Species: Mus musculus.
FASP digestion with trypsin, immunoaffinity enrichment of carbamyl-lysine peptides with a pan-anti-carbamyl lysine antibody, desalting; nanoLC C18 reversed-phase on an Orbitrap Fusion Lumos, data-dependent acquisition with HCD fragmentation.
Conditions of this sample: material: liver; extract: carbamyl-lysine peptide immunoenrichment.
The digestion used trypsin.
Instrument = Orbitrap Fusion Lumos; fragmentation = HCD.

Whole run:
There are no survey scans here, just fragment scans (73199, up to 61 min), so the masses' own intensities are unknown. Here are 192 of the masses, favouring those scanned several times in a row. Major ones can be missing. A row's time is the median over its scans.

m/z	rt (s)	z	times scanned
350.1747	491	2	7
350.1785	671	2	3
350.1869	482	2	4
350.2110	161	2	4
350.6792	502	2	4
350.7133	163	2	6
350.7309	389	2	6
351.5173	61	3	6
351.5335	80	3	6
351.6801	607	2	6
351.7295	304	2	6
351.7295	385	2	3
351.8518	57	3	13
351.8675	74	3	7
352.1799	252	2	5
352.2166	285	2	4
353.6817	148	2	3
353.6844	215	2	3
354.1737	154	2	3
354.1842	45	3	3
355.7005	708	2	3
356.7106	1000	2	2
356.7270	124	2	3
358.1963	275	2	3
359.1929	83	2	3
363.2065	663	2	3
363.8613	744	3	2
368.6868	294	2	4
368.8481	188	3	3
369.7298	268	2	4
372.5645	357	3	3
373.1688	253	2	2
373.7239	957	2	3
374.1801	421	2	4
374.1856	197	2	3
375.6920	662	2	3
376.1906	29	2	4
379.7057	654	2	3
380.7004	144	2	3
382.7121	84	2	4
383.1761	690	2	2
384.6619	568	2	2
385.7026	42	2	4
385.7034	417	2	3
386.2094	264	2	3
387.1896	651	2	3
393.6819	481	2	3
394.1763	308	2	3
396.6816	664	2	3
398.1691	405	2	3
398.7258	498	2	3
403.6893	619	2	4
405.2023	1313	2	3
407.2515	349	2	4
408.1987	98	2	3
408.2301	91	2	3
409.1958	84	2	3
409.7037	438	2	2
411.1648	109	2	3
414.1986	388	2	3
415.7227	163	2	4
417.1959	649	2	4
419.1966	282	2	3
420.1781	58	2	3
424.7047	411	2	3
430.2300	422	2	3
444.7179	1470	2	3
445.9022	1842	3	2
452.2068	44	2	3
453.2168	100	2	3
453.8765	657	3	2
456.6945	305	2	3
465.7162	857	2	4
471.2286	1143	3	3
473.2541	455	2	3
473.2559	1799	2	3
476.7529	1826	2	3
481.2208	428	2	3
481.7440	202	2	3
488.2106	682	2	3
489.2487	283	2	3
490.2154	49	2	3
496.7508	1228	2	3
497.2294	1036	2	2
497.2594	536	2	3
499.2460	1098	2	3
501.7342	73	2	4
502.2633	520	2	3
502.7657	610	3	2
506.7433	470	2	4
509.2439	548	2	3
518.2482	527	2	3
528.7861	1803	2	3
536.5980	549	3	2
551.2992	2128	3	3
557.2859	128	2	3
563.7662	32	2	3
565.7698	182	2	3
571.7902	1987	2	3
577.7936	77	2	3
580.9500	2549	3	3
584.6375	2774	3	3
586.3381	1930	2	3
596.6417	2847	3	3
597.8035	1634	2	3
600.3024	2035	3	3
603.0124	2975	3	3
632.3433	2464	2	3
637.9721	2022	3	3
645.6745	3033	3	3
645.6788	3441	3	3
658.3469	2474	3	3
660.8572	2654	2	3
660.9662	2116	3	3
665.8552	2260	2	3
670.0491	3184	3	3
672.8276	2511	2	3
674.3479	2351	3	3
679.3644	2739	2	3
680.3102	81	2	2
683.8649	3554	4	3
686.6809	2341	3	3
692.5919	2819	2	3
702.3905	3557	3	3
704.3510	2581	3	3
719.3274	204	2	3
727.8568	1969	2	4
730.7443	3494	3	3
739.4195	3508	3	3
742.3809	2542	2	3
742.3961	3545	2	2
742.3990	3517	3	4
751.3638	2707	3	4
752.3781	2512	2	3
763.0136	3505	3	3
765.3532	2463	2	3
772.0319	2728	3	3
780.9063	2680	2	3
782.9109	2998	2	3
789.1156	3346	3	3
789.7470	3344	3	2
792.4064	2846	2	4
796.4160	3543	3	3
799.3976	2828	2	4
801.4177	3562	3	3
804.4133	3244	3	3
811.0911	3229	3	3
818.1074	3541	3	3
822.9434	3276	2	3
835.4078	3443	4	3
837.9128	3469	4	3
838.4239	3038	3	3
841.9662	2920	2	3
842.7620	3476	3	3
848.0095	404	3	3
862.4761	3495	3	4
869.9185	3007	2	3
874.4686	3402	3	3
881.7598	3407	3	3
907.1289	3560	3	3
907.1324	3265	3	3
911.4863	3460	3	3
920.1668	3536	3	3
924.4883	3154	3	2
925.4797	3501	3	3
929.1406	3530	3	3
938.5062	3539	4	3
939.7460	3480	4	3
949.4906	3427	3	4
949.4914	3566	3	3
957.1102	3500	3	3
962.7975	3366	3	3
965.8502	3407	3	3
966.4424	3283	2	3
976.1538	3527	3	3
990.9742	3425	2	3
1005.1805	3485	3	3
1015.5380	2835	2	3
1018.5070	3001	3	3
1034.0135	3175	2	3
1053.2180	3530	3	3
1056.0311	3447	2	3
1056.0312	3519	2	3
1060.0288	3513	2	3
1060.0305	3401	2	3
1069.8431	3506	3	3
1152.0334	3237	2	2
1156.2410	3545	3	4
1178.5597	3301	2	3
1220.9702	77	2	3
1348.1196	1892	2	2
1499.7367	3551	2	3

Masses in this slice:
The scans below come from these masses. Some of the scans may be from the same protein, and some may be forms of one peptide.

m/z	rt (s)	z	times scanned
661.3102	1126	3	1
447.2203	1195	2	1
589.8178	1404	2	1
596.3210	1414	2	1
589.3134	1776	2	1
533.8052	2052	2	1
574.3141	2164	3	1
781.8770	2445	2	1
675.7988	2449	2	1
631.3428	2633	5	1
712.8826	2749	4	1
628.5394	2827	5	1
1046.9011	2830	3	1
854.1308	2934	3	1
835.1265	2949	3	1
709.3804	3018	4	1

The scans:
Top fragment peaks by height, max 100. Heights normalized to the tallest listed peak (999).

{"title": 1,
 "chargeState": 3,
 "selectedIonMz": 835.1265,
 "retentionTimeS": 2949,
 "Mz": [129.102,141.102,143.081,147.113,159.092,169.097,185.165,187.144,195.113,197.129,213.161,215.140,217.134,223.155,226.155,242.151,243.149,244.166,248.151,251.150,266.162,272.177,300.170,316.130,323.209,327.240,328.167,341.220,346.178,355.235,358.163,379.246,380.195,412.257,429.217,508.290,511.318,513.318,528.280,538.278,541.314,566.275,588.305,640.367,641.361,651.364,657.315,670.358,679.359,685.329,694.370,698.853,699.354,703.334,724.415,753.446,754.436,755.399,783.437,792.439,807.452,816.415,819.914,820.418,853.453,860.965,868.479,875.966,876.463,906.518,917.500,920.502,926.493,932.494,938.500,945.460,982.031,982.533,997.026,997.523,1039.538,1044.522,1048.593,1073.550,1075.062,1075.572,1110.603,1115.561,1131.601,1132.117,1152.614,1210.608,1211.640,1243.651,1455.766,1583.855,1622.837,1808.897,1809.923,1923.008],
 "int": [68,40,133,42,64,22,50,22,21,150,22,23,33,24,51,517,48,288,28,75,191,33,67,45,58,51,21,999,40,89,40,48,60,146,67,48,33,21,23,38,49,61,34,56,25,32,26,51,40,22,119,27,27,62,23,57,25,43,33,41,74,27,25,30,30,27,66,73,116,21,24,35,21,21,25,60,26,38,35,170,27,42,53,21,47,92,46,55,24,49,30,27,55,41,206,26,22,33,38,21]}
Annotated peaks:
147.113 → y_1
244.166 → y_2
341.220 → y_3
412.257 → y_4
511.318 → y_5
640.367 → y_6
753.446 → y_7
868.479 → y_8
997.523 → y_9
1110.603 → y_10
1211.640 → y_11
1455.766 → y_13
1583.855 → y_14
792.439 → y_14^2
860.965 → y_15^2
917.500 → y_16^2
982.031 → y_17^2
1075.062 → y_18^2
1131.601 → y_19^2
143.081 → b_2
242.151 → b_3
355.235 → b_4
541.314 → b_5
670.358 → b_6
783.437 → b_7
920.502 → b_8
1048.593 → b_9
875.966 → b_15^2
932.494 → b_16^2
997.026 → b_17^2
129.102 → y_1-H2O
226.155 → y_2-H2O
323.209 → y_3-H2O
1073.550 → b_19-NH3^2
327.240 → a_4
513.318 → a_5
141.102 → int. AP-CO
169.097 → int. AP
185.165 → int. VL-CO
187.144 → int. TI-CO
195.113 → int. PP
197.129 → int. TI-H2O
213.161 → int. VL
215.140 → int. TI
223.155 → int. LH-CO
251.150 → int. LH
266.162 → int. HK
272.177 → int. LW-CO
300.170 → int. LW
316.130 → int. WE
328.167 → int. PFT-H2O
346.178 → int. PFT
358.163 → int. IED
379.246 → int. LHK
380.195 → int. ELH
508.290 → int. ELHK
528.280 → int. VLWE
566.275 → int. WELH
588.305 → int. PFTIE
703.334 → int. PFTIED
159.092 → immonium W
876.463 → b_15^2 iso1
982.533 → y_17^2 iso1
1075.572 → y_18^2 iso1
Sequence: AAVLWELHKPFTIEDIEVAPPK (prob. 0.99)

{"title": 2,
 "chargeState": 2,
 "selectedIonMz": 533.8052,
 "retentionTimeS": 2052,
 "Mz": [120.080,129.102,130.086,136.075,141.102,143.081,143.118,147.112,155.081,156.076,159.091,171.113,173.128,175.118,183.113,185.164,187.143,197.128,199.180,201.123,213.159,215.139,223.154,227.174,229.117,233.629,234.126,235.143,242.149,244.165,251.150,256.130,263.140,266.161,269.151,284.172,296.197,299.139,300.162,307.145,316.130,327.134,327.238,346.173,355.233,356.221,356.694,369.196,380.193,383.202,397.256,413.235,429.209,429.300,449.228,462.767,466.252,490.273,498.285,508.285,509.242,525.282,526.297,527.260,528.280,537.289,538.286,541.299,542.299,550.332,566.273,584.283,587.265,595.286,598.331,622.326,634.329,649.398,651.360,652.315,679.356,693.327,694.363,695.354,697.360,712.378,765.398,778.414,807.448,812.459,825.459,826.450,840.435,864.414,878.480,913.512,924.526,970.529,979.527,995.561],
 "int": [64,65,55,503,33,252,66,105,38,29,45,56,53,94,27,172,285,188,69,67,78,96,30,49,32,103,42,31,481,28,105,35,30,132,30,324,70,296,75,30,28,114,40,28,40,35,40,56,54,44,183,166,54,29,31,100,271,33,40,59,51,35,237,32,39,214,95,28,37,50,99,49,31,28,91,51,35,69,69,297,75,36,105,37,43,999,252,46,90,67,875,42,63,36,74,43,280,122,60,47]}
Against scan 1, this peptide measures about 1436.76 Da lighter. The peaks in common include scan 1's b_2, b_3, b_4 and y_1.
Annotated peaks:
147.112 → y_1
284.172 → y_2
397.256 → y_3
526.297 → y_4
712.378 → y_5
356.694 → y_5^2
825.459 → y_6
413.235 → y_6^2
924.526 → y_7
462.767 → y_7^2
995.561 → y_8
498.285 → y_8^2
143.081 → b_2
242.149 → b_3
355.233 → b_4
129.102 → y_1-H2O
130.086 → y_1-NH3
266.161 → y_2-H2O
508.285 → y_4-H2O
694.363 → y_5-H2O
695.354 → y_5-NH3
807.448 → y_6-H2O
327.238 → a_4
143.118 → int. AV-CO
171.113 → int. AV
185.164 → int. VL-CO
213.159 → int. VL
223.154 → int. LH-CO
251.150 → int. LH
316.130 → int. WE
380.193 → int. ELH
429.209 → int. LWE
528.280 → int. VLWE
542.299 → int. LWEL
566.273 → int. WELH
159.091 → immonium W
Sequence: AAVLWELHK (prob. 0.99)

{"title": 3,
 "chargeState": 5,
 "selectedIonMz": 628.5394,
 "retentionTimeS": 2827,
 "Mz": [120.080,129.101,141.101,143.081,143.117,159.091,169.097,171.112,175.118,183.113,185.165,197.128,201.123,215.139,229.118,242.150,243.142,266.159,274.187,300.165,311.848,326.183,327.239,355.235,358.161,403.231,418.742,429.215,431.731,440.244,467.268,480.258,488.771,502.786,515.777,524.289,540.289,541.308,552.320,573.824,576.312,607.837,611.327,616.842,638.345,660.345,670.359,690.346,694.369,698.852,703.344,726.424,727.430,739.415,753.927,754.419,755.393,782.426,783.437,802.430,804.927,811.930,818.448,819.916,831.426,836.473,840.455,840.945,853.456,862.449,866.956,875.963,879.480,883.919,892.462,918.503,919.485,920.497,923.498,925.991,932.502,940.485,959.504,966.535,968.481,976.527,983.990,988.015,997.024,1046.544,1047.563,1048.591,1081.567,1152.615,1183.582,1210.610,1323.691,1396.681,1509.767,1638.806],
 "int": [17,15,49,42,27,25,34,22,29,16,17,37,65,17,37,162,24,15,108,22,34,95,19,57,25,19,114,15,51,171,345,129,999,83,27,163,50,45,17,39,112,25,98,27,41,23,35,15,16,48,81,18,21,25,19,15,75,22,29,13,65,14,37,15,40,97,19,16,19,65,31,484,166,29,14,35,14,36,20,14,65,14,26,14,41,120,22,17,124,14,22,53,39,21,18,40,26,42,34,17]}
Compared with scan 1, the neutral mass is about 635.30 Da heavier. Recurring here: scan 1's b_5, b_6, b_7, b_8, b_9, b_15^2, b_16^2 and b_17^2. Shifted by that mass: that scan's y_1 to 782.426 (y_6 here), y_2 to 879.480 (y_7 here), y_3 to 976.527 (y_8 here), y_4 to 1047.563 (y_9 here).
Annotated peaks:
175.118 → y_1
274.187 → y_2
403.231 → y_3
540.289 → y_4
611.327 → y_5
782.426 → y_6
879.480 → y_7
440.244 → y_7^2
976.527 → y_8
488.771 → y_8^2
326.183 → y_8^3
1047.563 → y_9
524.289 → y_9^2
573.824 → y_10^2
638.345 → y_11^2
143.081 → b_2
242.150 → b_3
355.235 → b_4
541.308 → b_5
670.359 → b_6
783.437 → b_7
920.497 → b_8
1048.591 → b_9
753.927 → b_13^2
818.448 → b_14^2
875.963 → b_15^2
932.502 → b_16^2
997.024 → b_17^2
1046.544 → b_18^2
862.449 → y_7-NH3
431.731 → y_7-NH3^2
959.504 → y_8-NH3
480.258 → y_8-NH3^2
515.777 → y_9-NH3^2
866.956 → b_15-H2O^2
923.498 → b_16-H2O^2
988.015 → b_17-H2O^2
327.239 → a_4
141.101 → int. AP-CO
143.117 → int. AV-CO
169.097 → int. AP
171.112 → int. AV
197.128 → int. TI-H2O
201.123 → int. DI-CO
215.139 → int. TI
229.118 → int. DI
266.159 → int. HK
358.161 → int. IED
429.215 → int. LWE
120.080 → immonium F
159.091 → immonium W
Sequence: AAVLWELHKPFTIEDIEVAPPK(carb)AHEVR (prob. 0.90)

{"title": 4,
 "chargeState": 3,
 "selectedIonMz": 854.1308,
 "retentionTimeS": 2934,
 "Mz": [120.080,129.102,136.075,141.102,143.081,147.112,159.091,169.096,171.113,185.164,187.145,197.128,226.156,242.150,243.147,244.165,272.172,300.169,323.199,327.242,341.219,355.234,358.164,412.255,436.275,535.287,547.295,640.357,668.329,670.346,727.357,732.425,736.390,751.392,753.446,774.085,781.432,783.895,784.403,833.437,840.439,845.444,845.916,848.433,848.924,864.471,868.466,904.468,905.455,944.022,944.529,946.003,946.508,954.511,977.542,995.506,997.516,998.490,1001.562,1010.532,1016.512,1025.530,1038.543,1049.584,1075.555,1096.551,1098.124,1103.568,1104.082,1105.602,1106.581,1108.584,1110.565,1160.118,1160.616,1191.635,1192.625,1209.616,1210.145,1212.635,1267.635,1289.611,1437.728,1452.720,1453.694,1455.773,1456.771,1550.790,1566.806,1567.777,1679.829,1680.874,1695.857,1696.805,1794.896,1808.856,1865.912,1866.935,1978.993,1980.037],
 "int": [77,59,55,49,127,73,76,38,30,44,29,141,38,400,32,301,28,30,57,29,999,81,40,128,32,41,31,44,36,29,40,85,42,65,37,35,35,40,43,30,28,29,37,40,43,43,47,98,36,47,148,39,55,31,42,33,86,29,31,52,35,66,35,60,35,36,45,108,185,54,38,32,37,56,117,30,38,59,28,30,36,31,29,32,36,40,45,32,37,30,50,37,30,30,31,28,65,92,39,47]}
Relative to scan 1, the neutral mass is about 57.01 Da heavier. Recurring here: scan 1's y_2, y_3, y_4, y_6, y_7, y_8, y_9 and y_13. Shifted by that mass, divided by the ion's charge: that scan's b_9 to 1105.602, b_15^2 to 904.468, b_17^2 to 1025.530, y_16^2 to 946.003, y_17^2 to 1010.532.
Annotated peaks:
147.112 → y_1
244.165 → y_2
341.219 → y_3
171.113 → y_3^2
412.255 → y_4
640.357 → y_6
753.446 → y_7
868.466 → y_8
997.516 → y_9
1455.773 → y_13
946.003 → y_16^2
1010.532 → y_17^2
1103.568 → y_18^2
1160.118 → y_19^2
143.081 → b_2
242.150 → b_3
355.234 → b_4
670.346 → b_6
1105.602 → b_9
904.468 → b_15^2
1025.530 → b_17^2
1110.565 → b_19^2
129.102 → y_1-H2O
226.156 → y_2-H2O
547.295 → y_10-NH3^2
1437.728 → y_13-H2O
1016.512 → b_17-H2O^2
141.102 → int. AP-CO
169.096 → int. AP
272.172 → int. LW-CO
300.169 → int. LW
120.080 → immonium F
159.091 → immonium W
946.508 → y_16^2 iso1
1160.616 → y_19^2 iso1
1456.771 → y_13 iso1
Sequence: AAVLWELHK(cam)PFTIEDIEVAPPK (prob. 0.65); or AAVLWELH(cam)KPFTIEDIEVAPPK (prob. 0.10); or anything else (prob. 0.25)
The site of the modification is ambiguous.

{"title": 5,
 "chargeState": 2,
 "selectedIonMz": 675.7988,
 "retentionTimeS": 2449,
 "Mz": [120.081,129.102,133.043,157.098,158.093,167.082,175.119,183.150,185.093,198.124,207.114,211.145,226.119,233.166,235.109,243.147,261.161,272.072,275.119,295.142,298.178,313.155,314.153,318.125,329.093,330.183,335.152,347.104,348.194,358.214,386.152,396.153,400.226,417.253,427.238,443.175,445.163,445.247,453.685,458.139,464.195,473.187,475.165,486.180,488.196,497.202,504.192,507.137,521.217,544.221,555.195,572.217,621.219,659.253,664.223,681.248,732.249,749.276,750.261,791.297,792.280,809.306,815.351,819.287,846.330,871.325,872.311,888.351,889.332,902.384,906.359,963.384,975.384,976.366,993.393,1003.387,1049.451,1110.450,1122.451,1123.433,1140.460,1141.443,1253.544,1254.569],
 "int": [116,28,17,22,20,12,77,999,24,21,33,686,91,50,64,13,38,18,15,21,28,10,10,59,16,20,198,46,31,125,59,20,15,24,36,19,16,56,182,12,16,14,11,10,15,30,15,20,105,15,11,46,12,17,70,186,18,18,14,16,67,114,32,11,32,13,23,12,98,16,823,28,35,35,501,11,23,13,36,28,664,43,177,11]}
Annotated peaks:
175.119 → y_1
335.152 → y_2
464.195 → y_3
521.217 → y_4
681.248 → y_5
809.306 → y_6
906.359 → y_7
453.685 → y_7^2
993.393 → y_8
497.202 → y_8^2
1140.460 → y_9
1253.544 → y_10
211.145 → b_2
358.214 → b_3
445.247 → b_4
158.093 → y_1-NH3
318.125 → y_2-NH3
504.192 → y_4-NH3
664.223 → y_5-NH3
791.297 → y_6-H2O
792.280 → y_6-NH3
396.153 → y_6-H2O^2
888.351 → y_7-H2O
889.332 → y_7-NH3
975.384 → y_8-H2O
976.366 → y_8-NH3
488.196 → y_8-H2O^2
1122.451 → y_9-H2O
1123.433 → y_9-NH3
427.238 → b_4-H2O
183.150 → a_2
417.253 → a_4
157.098 → int. SP-CO
167.082 → int. SP-H2O
185.093 → int. SP
198.124 → int. PQ-CO
207.114 → int. FS-CO
226.119 → int. PQ
233.166 → int. LF-CO
235.109 → int. FS
261.161 → int. LF
329.093 → int. C(cam)GE-H2O
330.183 → int. LFS-H2O
347.104 → int. C(cam)GE
348.194 → int. LFS
386.152 → int. PQC(cam)
443.175 → int. PQC(cam)G
473.187 → int. SPQC(cam)
475.165 → int. QC(cam)GE
507.137 → int. C(cam)GEC(cam)
572.217 → int. PQC(cam)GE
732.249 → int. PQC(cam)GEC(cam)
120.081 → immonium F
133.043 → immonium C(cam)
Sequence: PLFSPQC(cam)GEC(cam)R (prob. 0.99)

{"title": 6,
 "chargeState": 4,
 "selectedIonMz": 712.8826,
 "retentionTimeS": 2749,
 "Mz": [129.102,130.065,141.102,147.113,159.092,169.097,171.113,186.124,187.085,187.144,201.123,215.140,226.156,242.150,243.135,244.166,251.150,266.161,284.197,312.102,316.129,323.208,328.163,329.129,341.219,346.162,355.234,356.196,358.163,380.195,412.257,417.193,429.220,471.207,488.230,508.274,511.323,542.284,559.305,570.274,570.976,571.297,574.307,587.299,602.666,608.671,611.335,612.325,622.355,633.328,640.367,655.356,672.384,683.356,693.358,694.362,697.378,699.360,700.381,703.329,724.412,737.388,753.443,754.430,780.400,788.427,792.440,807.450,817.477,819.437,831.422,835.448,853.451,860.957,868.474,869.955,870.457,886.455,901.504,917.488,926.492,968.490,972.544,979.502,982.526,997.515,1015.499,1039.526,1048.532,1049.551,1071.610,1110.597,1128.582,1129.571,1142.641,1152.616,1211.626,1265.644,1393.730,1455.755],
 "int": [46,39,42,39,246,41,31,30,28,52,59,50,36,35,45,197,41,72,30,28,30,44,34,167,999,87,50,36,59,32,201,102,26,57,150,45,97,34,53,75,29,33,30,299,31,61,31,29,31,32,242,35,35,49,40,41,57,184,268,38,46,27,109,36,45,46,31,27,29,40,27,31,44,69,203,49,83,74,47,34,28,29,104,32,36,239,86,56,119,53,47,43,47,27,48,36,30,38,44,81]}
Relative to scan 1, this peptide measures about 345.14 Da heavier. Recurring here: that scan's y_6, y_7, y_8, y_9, y_10, y_13, y_14^2 and y_15^2. Moved by the same mass: that scan's b_2 to 488.230 (b_4 here), b_3 to 587.299 (b_5 here), b_4 to 700.381 (b_6 here), b_5 to 886.455 (b_7 here), b_6 to 1015.499 (b_8 here).
Annotated peaks:
147.113 → y_1
244.166 → y_2
341.219 → y_3
171.113 → y_3^2
412.257 → y_4
511.323 → y_5
640.367 → y_6
753.443 → y_7
868.474 → y_8
997.515 → y_9
1110.597 → y_10
1455.755 → y_13
792.440 → y_14^2
860.957 → y_15^2
574.307 → y_15^3
417.193 → b_3
488.230 → b_4
587.299 → b_5
700.381 → b_6
886.455 → b_7
1015.499 → b_8
1128.582 → b_9
1265.644 → b_10
633.328 → b_10^2
1393.730 → b_11
697.378 → b_11^2
819.437 → b_13^2
869.955 → b_14^2
926.492 → b_15^2
1048.532 → b_17^2
699.360 → b_17^3
129.102 → y_1-H2O
226.156 → y_2-H2O
323.208 → y_3-H2O
622.355 → y_6-H2O
979.502 → y_9-H2O
329.129 → b_2-NH3
471.207 → b_4-NH3
570.274 → b_5-NH3
683.356 → b_6-NH3
737.388 → b_12-NH3^2
917.488 → b_15-H2O^2
982.526 → b_16-NH3^2
1039.526 → b_17-H2O^2
559.305 → a_5
672.384 → a_6
141.102 → int. AP-CO
169.097 → int. AP
187.144 → int. TI-CO
215.140 → int. TI
242.150 → int. AAV
243.135 → int. EL
251.150 → int. LH
266.161 → int. HK
284.197 → int. AVL
316.129 → int. WE
355.234 → int. AAVL
358.163 → int. IED
380.195 → int. ELH
703.329 → int. PFTIED
159.092 → immonium W
870.457 → b_14^2 iso1
Sequence: C(cam)K(cam)AAVLWELHKPFTIEDIEVAPPK (prob. 0.65); or (cam)-C(cam)KAAVLWELHKPFTIEDIEVAPPK (prob. 0.10); or anything else (prob. 0.25)
The site of the modification is ambiguous.

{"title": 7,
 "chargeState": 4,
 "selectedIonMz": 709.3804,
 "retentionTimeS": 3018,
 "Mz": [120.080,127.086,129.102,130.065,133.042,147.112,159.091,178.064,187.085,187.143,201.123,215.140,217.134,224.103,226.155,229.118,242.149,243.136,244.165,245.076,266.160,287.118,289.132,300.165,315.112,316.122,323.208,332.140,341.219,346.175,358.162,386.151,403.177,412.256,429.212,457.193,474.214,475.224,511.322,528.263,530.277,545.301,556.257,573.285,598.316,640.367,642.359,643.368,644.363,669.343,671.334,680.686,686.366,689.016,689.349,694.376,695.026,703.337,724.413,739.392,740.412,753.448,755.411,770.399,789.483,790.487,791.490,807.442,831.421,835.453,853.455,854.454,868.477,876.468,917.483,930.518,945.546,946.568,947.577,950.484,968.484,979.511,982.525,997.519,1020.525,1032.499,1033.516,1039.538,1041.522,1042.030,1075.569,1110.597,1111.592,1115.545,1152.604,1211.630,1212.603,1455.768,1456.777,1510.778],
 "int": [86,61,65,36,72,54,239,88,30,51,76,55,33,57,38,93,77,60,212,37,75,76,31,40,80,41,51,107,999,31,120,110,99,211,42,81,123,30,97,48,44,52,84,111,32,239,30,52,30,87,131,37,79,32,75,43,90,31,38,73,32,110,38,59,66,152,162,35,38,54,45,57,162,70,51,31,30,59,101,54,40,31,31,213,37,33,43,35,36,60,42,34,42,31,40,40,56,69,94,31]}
Compared with scan 1, the neutral mass is about 331.13 Da heavier. Shared peaks include that scan's y_5, y_6, y_7, y_8, y_9, y_10, y_11 and y_13. Moved by the same mass, divided by the ion's charge: scan 1's b_2 to 474.214 (b_4 here), b_3 to 573.285 (b_5 here), b_4 to 686.366 (b_6 here), b_15^2 to 1041.522 (b_17^2 here).
Annotated peaks:
147.112 → y_1
244.165 → y_2
341.219 → y_3
412.256 → y_4
511.322 → y_5
640.367 → y_6
753.448 → y_7
868.477 → y_8
997.519 → y_9
1110.597 → y_10
1211.630 → y_11
1455.768 → y_13
332.140 → b_2
403.177 → b_3
474.214 → b_4
573.285 → b_5
686.366 → b_6
1041.522 → b_17^2
129.102 → y_1-H2O
226.155 → y_2-H2O
323.208 → y_3-H2O
979.511 → y_9-H2O
315.112 → b_2-NH3
386.151 → b_3-NH3
457.193 → b_4-NH3
556.257 → b_5-NH3
669.343 → b_6-NH3
133.042 → a_1
187.143 → int. TI-CO
201.123 → int. DI-CO
215.140 → int. TI
229.118 → int. DI
242.149 → int. AAV
245.076 → int. ED
266.160 → int. HK
346.175 → int. PFT
358.162 → int. IED
429.212 → int. LWE
120.080 → immonium F
159.091 → immonium W
1042.030 → b_17^2 iso1
1111.592 → y_10 iso1
1456.777 → y_13 iso1
Sequence: C(cam)K(carb)AAVLWELHKPFTIEDIEVAPPK (prob. 0.75); or (carb)-C(cam)KAAVLWELHKPFTIEDIEVAPPK (prob. 0.15)
The site of the modification is ambiguous.

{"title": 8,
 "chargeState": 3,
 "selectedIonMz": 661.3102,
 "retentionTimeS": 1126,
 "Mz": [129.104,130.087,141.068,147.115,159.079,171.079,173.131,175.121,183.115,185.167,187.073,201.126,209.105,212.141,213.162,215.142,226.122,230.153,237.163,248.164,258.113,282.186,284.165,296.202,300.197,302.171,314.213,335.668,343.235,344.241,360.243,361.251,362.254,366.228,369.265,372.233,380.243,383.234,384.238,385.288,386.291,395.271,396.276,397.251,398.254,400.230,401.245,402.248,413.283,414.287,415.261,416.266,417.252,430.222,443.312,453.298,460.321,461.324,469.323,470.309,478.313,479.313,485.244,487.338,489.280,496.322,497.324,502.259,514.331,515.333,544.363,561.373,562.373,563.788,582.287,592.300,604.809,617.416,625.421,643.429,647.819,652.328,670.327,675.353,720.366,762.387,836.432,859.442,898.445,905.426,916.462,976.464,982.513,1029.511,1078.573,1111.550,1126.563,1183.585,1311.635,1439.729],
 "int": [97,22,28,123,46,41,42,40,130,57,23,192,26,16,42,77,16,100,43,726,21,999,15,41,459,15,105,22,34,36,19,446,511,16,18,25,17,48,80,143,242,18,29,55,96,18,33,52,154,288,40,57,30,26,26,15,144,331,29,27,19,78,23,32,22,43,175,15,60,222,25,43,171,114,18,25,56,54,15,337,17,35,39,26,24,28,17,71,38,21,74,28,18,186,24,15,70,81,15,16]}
Annotated peaks:
175.121 → y_1
360.243 → y_3
489.280 → y_4
675.353 → y_6
762.387 → y_7
859.442 → y_8
430.222 → y_8^2
916.462 → y_9
1029.511 → y_10
1126.563 → y_11
563.788 → y_11^2
1183.585 → y_12
592.300 → y_12^2
1311.635 → y_13
1439.729 → y_15
720.366 → y_15^2
898.445 → y_19^2
187.073 → b_2
647.819 → y_13-NH3^2
159.079 → a_2
Sequence: GEP(ox)GSVGAQGPP(ox)GPSGEEGKR (prob. 0.35); or anything else (prob. 0.65)

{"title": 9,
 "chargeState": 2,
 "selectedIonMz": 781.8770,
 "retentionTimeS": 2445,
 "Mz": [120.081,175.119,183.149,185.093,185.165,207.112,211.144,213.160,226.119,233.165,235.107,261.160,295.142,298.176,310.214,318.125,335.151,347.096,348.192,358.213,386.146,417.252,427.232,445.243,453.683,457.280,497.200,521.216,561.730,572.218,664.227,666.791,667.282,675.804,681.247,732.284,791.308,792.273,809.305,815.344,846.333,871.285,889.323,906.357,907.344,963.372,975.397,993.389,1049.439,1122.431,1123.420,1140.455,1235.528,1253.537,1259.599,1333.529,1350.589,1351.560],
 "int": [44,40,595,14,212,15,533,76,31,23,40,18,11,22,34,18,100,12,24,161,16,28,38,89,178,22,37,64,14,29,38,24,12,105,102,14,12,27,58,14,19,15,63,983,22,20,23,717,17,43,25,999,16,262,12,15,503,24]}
Against scan 5, this peptide measures about 212.16 Da heavier. The peaks in common include that scan's y_5, y_6, y_7, y_7^2, y_8, y_8^2, y_9 and y_10.
Annotated peaks:
175.119 → y_1
335.151 → y_2
521.216 → y_4
681.247 → y_5
809.305 → y_6
906.357 → y_7
453.683 → y_7^2
993.389 → y_8
497.200 → y_8^2
1140.455 → y_9
1253.537 → y_10
1350.589 → y_11
675.804 → y_11^2
213.160 → b_2
310.214 → b_3
318.125 → y_2-NH3
664.227 → y_5-NH3
792.273 → y_6-NH3
889.323 → y_7-NH3
561.730 → y_9-H2O^2
1235.528 → y_10-H2O
666.791 → y_11-H2O^2
667.282 → y_11-NH3^2
185.165 → a_2
183.149 → int. IP-CO
185.093 → int. SP
207.112 → int. FS-CO
211.144 → int. IP
226.119 → int. PQ
233.165 → int. LF-CO
235.107 → int. FS
261.160 → int. LF
348.192 → int. LFS
358.213 → int. PLF
445.243 → int. PLFS
572.218 → int. PQC(cam)GE
120.081 → immonium F
Sequence: VIPLFSPQC(cam)GEC(cam)R (prob. 0.99)

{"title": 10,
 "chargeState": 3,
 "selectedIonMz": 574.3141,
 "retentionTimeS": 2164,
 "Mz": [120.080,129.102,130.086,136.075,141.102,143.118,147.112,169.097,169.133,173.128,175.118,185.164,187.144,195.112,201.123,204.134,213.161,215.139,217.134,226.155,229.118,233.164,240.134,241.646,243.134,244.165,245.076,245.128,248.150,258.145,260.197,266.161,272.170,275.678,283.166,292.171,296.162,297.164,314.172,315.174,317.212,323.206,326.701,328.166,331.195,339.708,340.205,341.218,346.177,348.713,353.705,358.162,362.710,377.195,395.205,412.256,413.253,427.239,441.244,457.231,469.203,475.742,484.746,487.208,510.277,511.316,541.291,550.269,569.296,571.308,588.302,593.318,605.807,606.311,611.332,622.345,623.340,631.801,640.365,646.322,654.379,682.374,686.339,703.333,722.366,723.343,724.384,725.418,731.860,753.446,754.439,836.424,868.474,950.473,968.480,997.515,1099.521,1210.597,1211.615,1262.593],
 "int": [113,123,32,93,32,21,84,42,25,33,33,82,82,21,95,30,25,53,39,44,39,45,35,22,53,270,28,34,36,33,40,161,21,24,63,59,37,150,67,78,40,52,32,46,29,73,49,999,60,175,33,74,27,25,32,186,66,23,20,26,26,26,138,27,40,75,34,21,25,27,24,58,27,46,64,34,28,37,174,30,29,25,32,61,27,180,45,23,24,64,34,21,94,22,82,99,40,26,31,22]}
Against scan 1, this peptide measures about 782.44 Da lighter. The peaks in common include that scan's y_2, y_3, y_4, y_5, y_6, y_7, y_8 and y_9. Shifted by that mass, divided by the ion's charge: scan 1's b_9 to 266.161 (b_2 here), b_15^2 to 484.746 (b_8^2 here), b_17^2 to 605.807 (b_10^2 here).
Annotated peaks:
147.112 → y_1
244.165 → y_2
341.218 → y_3
412.256 → y_4
511.316 → y_5
640.365 → y_6
753.446 → y_7
868.474 → y_8
997.515 → y_9
266.161 → b_2
510.277 → b_4
611.332 → b_5
362.710 → b_6^2
427.239 → b_7^2
968.480 → b_8
484.746 → b_8^2
541.291 → b_9^2
1210.597 → b_10
605.807 → b_10^2
129.102 → y_1-H2O
130.086 → y_1-NH3
226.155 → y_2-H2O
323.206 → y_3-H2O
622.345 → y_6-H2O
623.340 → y_6-NH3
248.150 → b_2-H2O
593.318 → b_5-H2O
297.164 → b_5-H2O^2
353.705 → b_6-H2O^2
836.424 → b_7-NH3
950.473 → b_8-H2O
475.742 → b_8-H2O^2
141.102 → int. AP-CO
169.097 → int. AP
187.144 → int. TI-CO
195.112 → int. PP
201.123 → int. DI-CO
215.139 → int. TI
217.134 → int. PF-CO
229.118 → int. DI
243.134 → int. IE
245.076 → int. ED
245.128 → int. PF
328.166 → int. PFT-H2O
346.177 → int. PFT
358.162 → int. IED
457.231 → int. DIEV
588.302 → int. PFTIE
703.333 → int. PFTIED
120.080 → immonium F
Sequence: HKPFTIEDIEVAPPK (prob. 0.99)

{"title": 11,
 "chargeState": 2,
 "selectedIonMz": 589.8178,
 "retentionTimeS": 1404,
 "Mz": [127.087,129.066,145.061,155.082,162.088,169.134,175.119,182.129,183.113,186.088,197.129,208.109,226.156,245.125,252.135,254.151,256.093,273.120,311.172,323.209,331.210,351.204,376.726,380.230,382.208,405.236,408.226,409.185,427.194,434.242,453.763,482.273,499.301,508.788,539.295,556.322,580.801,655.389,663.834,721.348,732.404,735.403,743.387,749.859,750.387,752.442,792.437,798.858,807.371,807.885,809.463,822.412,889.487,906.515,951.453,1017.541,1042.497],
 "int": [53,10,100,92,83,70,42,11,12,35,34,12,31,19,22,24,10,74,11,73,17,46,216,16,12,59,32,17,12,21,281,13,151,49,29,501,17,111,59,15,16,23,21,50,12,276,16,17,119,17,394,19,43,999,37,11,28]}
Annotated peaks:
175.119 → y_1
331.210 → y_3
499.301 → y_5
556.322 → y_6
655.389 → y_7
752.442 → y_8
376.726 → y_8^2
809.463 → y_9
405.236 → y_9^2
906.515 → y_10
453.763 → y_10^2
145.061 → b_2
273.120 → b_3
427.194 → b_5
482.273 → y_5-NH3
539.295 → y_6-NH3
792.437 → y_9-NH3
889.487 → y_10-NH3
1017.541 → y_11-NH3
256.093 → b_3-NH3
409.185 → b_5-H2O
245.125 → a_3
127.087 → int. PG-CO
129.066 → int. AG
155.082 → int. PG
169.134 → int. PV-CO
186.088 → int. GQ
197.129 → int. PV
252.135 → int. PGP
254.151 → int. GPV
311.172 → int. GPVG
351.204 → int. PGPV
408.226 → int. PGPVG
Sequence: SGQPGPVGPAGVR (prob. 0.99)

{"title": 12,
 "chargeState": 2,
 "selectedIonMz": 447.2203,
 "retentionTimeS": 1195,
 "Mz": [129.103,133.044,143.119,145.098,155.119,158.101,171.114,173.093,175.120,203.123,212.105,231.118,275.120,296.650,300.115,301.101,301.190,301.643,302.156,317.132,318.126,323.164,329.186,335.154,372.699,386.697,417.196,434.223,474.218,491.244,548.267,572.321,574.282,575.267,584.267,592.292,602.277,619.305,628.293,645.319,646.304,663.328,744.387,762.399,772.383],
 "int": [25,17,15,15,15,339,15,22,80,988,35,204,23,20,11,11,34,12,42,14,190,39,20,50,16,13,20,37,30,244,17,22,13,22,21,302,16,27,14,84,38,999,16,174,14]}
Annotated peaks:
175.120 → y_1
335.154 → y_2
434.223 → y_3
491.244 → y_4
592.292 → y_5
296.650 → y_5^2
663.328 → y_6
762.399 → y_7
231.118 → b_2
302.156 → b_3
318.126 → y_2-NH3
417.196 → y_3-NH3
474.218 → y_4-NH3
574.282 → y_5-H2O
575.267 → y_5-NH3
645.319 → y_6-H2O
646.304 → y_6-NH3
323.164 → y_6-H2O^2
744.387 → y_7-H2O
372.699 → y_7-H2O^2
203.123 → a_2
143.119 → int. VA-CO
145.098 → int. AT-CO
171.114 → int. VA
173.093 → int. AT
317.132 → int. GVC(cam)
329.186 → int. VATG
133.044 → immonium C(cam)
Sequence: MVATGVC(cam)R (prob. 0.99)

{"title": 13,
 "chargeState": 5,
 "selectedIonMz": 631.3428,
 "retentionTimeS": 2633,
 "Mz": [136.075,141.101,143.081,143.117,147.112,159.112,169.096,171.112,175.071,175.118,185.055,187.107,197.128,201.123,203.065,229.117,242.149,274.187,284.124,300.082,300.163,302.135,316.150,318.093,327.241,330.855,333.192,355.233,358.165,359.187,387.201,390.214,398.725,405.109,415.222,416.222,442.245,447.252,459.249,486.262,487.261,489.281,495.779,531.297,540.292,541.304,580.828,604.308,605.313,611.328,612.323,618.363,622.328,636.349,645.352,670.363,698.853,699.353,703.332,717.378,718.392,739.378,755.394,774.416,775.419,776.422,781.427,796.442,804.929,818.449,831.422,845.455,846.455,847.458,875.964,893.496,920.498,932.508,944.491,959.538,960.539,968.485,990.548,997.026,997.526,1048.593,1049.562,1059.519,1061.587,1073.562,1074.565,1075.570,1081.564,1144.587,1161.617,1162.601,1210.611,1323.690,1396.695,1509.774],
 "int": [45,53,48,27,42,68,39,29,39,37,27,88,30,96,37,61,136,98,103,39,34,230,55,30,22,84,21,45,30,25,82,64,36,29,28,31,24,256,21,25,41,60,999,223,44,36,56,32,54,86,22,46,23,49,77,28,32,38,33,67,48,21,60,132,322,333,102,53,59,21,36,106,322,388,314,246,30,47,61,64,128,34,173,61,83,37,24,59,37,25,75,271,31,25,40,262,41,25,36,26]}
Relative to scan 3, the neutral mass is about 14.02 Da heavier. The peaks in common include that scan's b_14^2, b_15^2, b_16^2, b_17^2, y_1, y_2, y_4 and y_5. Moved by the same mass, divided by the ion's charge: that scan's y_6 to 796.442, y_7 to 893.496, y_7^2 to 447.252, y_8 to 990.548, y_8^2 to 495.779.
Annotated peaks:
175.118 → y_1
274.187 → y_2
540.292 → y_4
611.328 → y_5
796.442 → y_6
398.725 → y_6^2
893.496 → y_7
447.252 → y_7^2
990.548 → y_8
495.779 → y_8^2
330.855 → y_8^3
1061.587 → y_9
531.297 → y_9^2
580.828 → y_10^2
645.352 → y_11^2
143.081 → b_2
242.149 → b_3
355.233 → b_4
670.363 → b_6
920.498 → b_8
1048.593 → b_9
818.449 → b_14^2
875.964 → b_15^2
932.508 → b_16^2
997.026 → b_17^2
390.214 → y_6-NH3^2
487.261 → y_8-NH3^2
636.349 → y_11-H2O^2
1073.562 → b_19-NH3^2
327.241 → a_4
141.101 → int. AP-CO
143.117 → int. AV-CO
169.096 → int. AP
171.112 → int. AV
201.123 → int. DI-CO
229.117 → int. DI
703.332 → int. PFTIED
997.526 → b_17^2 iso1
Sequence: AAVLWELHKPFTIEDIEVAPPK(cam)AHEVR (prob. 0.90)

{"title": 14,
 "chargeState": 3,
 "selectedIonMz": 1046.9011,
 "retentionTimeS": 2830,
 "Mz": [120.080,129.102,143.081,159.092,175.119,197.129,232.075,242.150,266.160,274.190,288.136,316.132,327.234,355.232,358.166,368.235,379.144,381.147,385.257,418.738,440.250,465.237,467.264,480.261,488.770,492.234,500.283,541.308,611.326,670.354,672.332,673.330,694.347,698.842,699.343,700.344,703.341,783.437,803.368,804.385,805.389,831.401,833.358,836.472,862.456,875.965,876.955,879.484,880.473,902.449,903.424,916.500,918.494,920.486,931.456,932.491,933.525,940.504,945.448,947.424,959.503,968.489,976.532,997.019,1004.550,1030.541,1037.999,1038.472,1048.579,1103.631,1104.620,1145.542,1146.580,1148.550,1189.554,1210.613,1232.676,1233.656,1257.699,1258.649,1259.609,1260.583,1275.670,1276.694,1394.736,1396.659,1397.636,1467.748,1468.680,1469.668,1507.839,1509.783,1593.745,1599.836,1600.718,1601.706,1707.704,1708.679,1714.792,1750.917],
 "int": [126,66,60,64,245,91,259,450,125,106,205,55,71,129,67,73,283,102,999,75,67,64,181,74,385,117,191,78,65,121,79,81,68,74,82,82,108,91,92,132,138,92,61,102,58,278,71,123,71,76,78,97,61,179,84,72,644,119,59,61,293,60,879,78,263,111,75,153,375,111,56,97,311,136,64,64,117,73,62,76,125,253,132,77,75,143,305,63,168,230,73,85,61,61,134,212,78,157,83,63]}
The same neutral mass as scan 3, at another charge and at about the same time. The peaks in common include scan 3's b_17^2, y_1, y_2, y_5, y_7, y_7^2, y_8 and y_8^2.
Annotated peaks:
175.119 → y_1
274.190 → y_2
611.326 → y_5
879.484 → y_7
440.250 → y_7^2
976.532 → y_8
488.770 → y_8^2
1275.670 → y_11
143.081 → b_2
242.150 → b_3
355.232 → b_4
541.308 → b_5
670.354 → b_6
783.437 → b_7
920.486 → b_8
1048.579 → b_9
1750.917 → b_15
875.965 → b_15^2
932.491 → b_16^2
997.019 → b_17^2
862.456 → y_7-NH3
959.503 → y_8-NH3
480.261 → y_8-NH3^2
1030.541 → y_9-NH3
1258.649 → y_11-NH3
120.080 → immonium F
159.092 → immonium W
Sequence: AAVLWELHKPFTIEDIEVAPPK(carb)AHEVR (prob. 0.85); or anything else (prob. 0.15)

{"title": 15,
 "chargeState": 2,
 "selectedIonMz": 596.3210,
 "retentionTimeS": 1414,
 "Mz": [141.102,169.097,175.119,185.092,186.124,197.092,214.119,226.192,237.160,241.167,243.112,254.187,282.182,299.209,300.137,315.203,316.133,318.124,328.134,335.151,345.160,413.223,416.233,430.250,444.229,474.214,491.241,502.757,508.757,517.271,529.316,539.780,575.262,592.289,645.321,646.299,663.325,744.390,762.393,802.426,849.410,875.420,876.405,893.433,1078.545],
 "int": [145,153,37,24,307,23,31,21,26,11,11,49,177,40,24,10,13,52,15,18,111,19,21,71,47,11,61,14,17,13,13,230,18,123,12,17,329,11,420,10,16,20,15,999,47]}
Against scan 12, this peptide measures about 298.20 Da heavier. Recurring here: that scan's y_1, y_2, y_4, y_5, y_6 and y_7. Shifted by that mass: that scan's b_2 to 529.316 (b_4 here).
Annotated peaks:
175.119 → y_1
335.151 → y_2
491.241 → y_4
592.289 → y_5
663.325 → y_6
762.393 → y_7
893.433 → y_8
1078.545 → y_9
539.780 → y_9^2
299.209 → b_2
430.250 → b_3
529.316 → b_4
318.124 → y_2-NH3
474.214 → y_4-NH3
575.262 → y_5-NH3
645.321 → y_6-H2O
646.299 → y_6-NH3
744.390 → y_7-H2O
875.420 → y_8-H2O
876.405 → y_8-NH3
282.182 → b_2-NH3
413.223 → b_3-NH3
416.233 → int. K(cam)MV
Sequence: IK(cam)MVATGVC(cam)R (prob. 0.90)

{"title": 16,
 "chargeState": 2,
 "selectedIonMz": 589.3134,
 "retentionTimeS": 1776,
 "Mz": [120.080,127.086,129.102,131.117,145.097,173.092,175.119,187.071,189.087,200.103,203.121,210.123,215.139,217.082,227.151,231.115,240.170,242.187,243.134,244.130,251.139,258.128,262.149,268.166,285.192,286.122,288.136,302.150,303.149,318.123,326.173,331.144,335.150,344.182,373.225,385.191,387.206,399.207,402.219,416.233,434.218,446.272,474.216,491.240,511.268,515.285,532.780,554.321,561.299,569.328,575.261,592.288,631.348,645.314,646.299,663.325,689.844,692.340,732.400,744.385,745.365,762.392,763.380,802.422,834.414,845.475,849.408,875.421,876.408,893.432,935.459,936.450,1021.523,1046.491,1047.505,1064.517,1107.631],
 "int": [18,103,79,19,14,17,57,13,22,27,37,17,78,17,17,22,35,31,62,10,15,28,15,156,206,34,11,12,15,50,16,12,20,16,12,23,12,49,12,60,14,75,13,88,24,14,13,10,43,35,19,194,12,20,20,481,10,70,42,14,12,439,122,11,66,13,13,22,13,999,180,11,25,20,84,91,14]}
Relative to scan 15, this peptide measures about 14.02 Da lighter. Recurring here: scan 15's y_1, y_2, y_4, y_5, y_6, y_7 and y_8. Shifted by that mass: scan 15's b_2 to 285.192, b_3 to 416.233.
Annotated peaks:
175.119 → y_1
335.150 → y_2
434.218 → y_3
491.240 → y_4
592.288 → y_5
663.325 → y_6
762.392 → y_7
893.432 → y_8
285.192 → b_2
416.233 → b_3
318.123 → y_2-NH3
474.216 → y_4-NH3
575.261 → y_5-NH3
288.136 → y_5-NH3^2
645.314 → y_6-H2O
646.299 → y_6-NH3
744.385 → y_7-H2O
745.365 → y_7-NH3
875.421 → y_8-H2O
876.408 → y_8-NH3
1047.505 → y_9-NH3
268.166 → b_2-NH3
399.207 → b_3-NH3
145.097 → int. AT-CO
173.092 → int. AT
203.121 → int. MV-CO
231.115 → int. MV
303.149 → int. K(carb)M
402.219 → int. K(carb)MV
Sequence: IK(carb)MVATGVC(cam)R (prob. 0.85); or (carb)-IKMVATGVC(cam)R (prob. 0.05)
The site of the modification is ambiguous.

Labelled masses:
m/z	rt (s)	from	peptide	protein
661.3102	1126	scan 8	GEP(ox)GSVGAQGPP(ox)GPSGEEGKR (only a guess)	Col1a2, if the peptide is right
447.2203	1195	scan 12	MVATGVC(cam)R	Adh1
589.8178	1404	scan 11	SGQPGPVGPAGVR	Col1a2
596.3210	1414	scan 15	IK(cam)MVATGVC(cam)R	Adh1
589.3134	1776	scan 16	IK(carb)MVATGVC(cam)R (site uncertain)	Adh1
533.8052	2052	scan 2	AAVLWELHK	Adh1
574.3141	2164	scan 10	HKPFTIEDIEVAPPK	Adh1
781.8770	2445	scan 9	VIPLFSPQC(cam)GEC(cam)R	Adh1
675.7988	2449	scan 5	PLFSPQC(cam)GEC(cam)R	Adh1
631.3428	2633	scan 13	AAVLWELHKPFTIEDIEVAPPK(cam)AHEVR	Adh1
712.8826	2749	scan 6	C(cam)K(cam)AAVLWELHKPFTIEDIEVAPPK (uncertain)	Adh1, if the peptide is right
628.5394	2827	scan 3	AAVLWELHKPFTIEDIEVAPPK(carb)AHEVR	Adh1
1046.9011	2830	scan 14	AAVLWELHKPFTIEDIEVAPPK(carb)AHEVR	Adh1
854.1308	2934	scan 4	AAVLWELHK(cam)PFTIEDIEVAPPK (uncertain)	Adh1, if the peptide is right
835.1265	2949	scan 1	AAVLWELHKPFTIEDIEVAPPK	Adh1
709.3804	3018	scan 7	C(cam)K(carb)AAVLWELHKPFTIEDIEVAPPK (site uncertain)	Adh1

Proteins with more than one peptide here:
- Scans 1, 2, 3, 5, 7, 9, 10, 12, 13, 14, 15 and 16: 9 peptides of Alcohol dehydrogenase 1 (Adh1, P00329). These scans cover residues 10-48 and 90-102 of its 375 residues. Scans 4 and 6 may belong here too.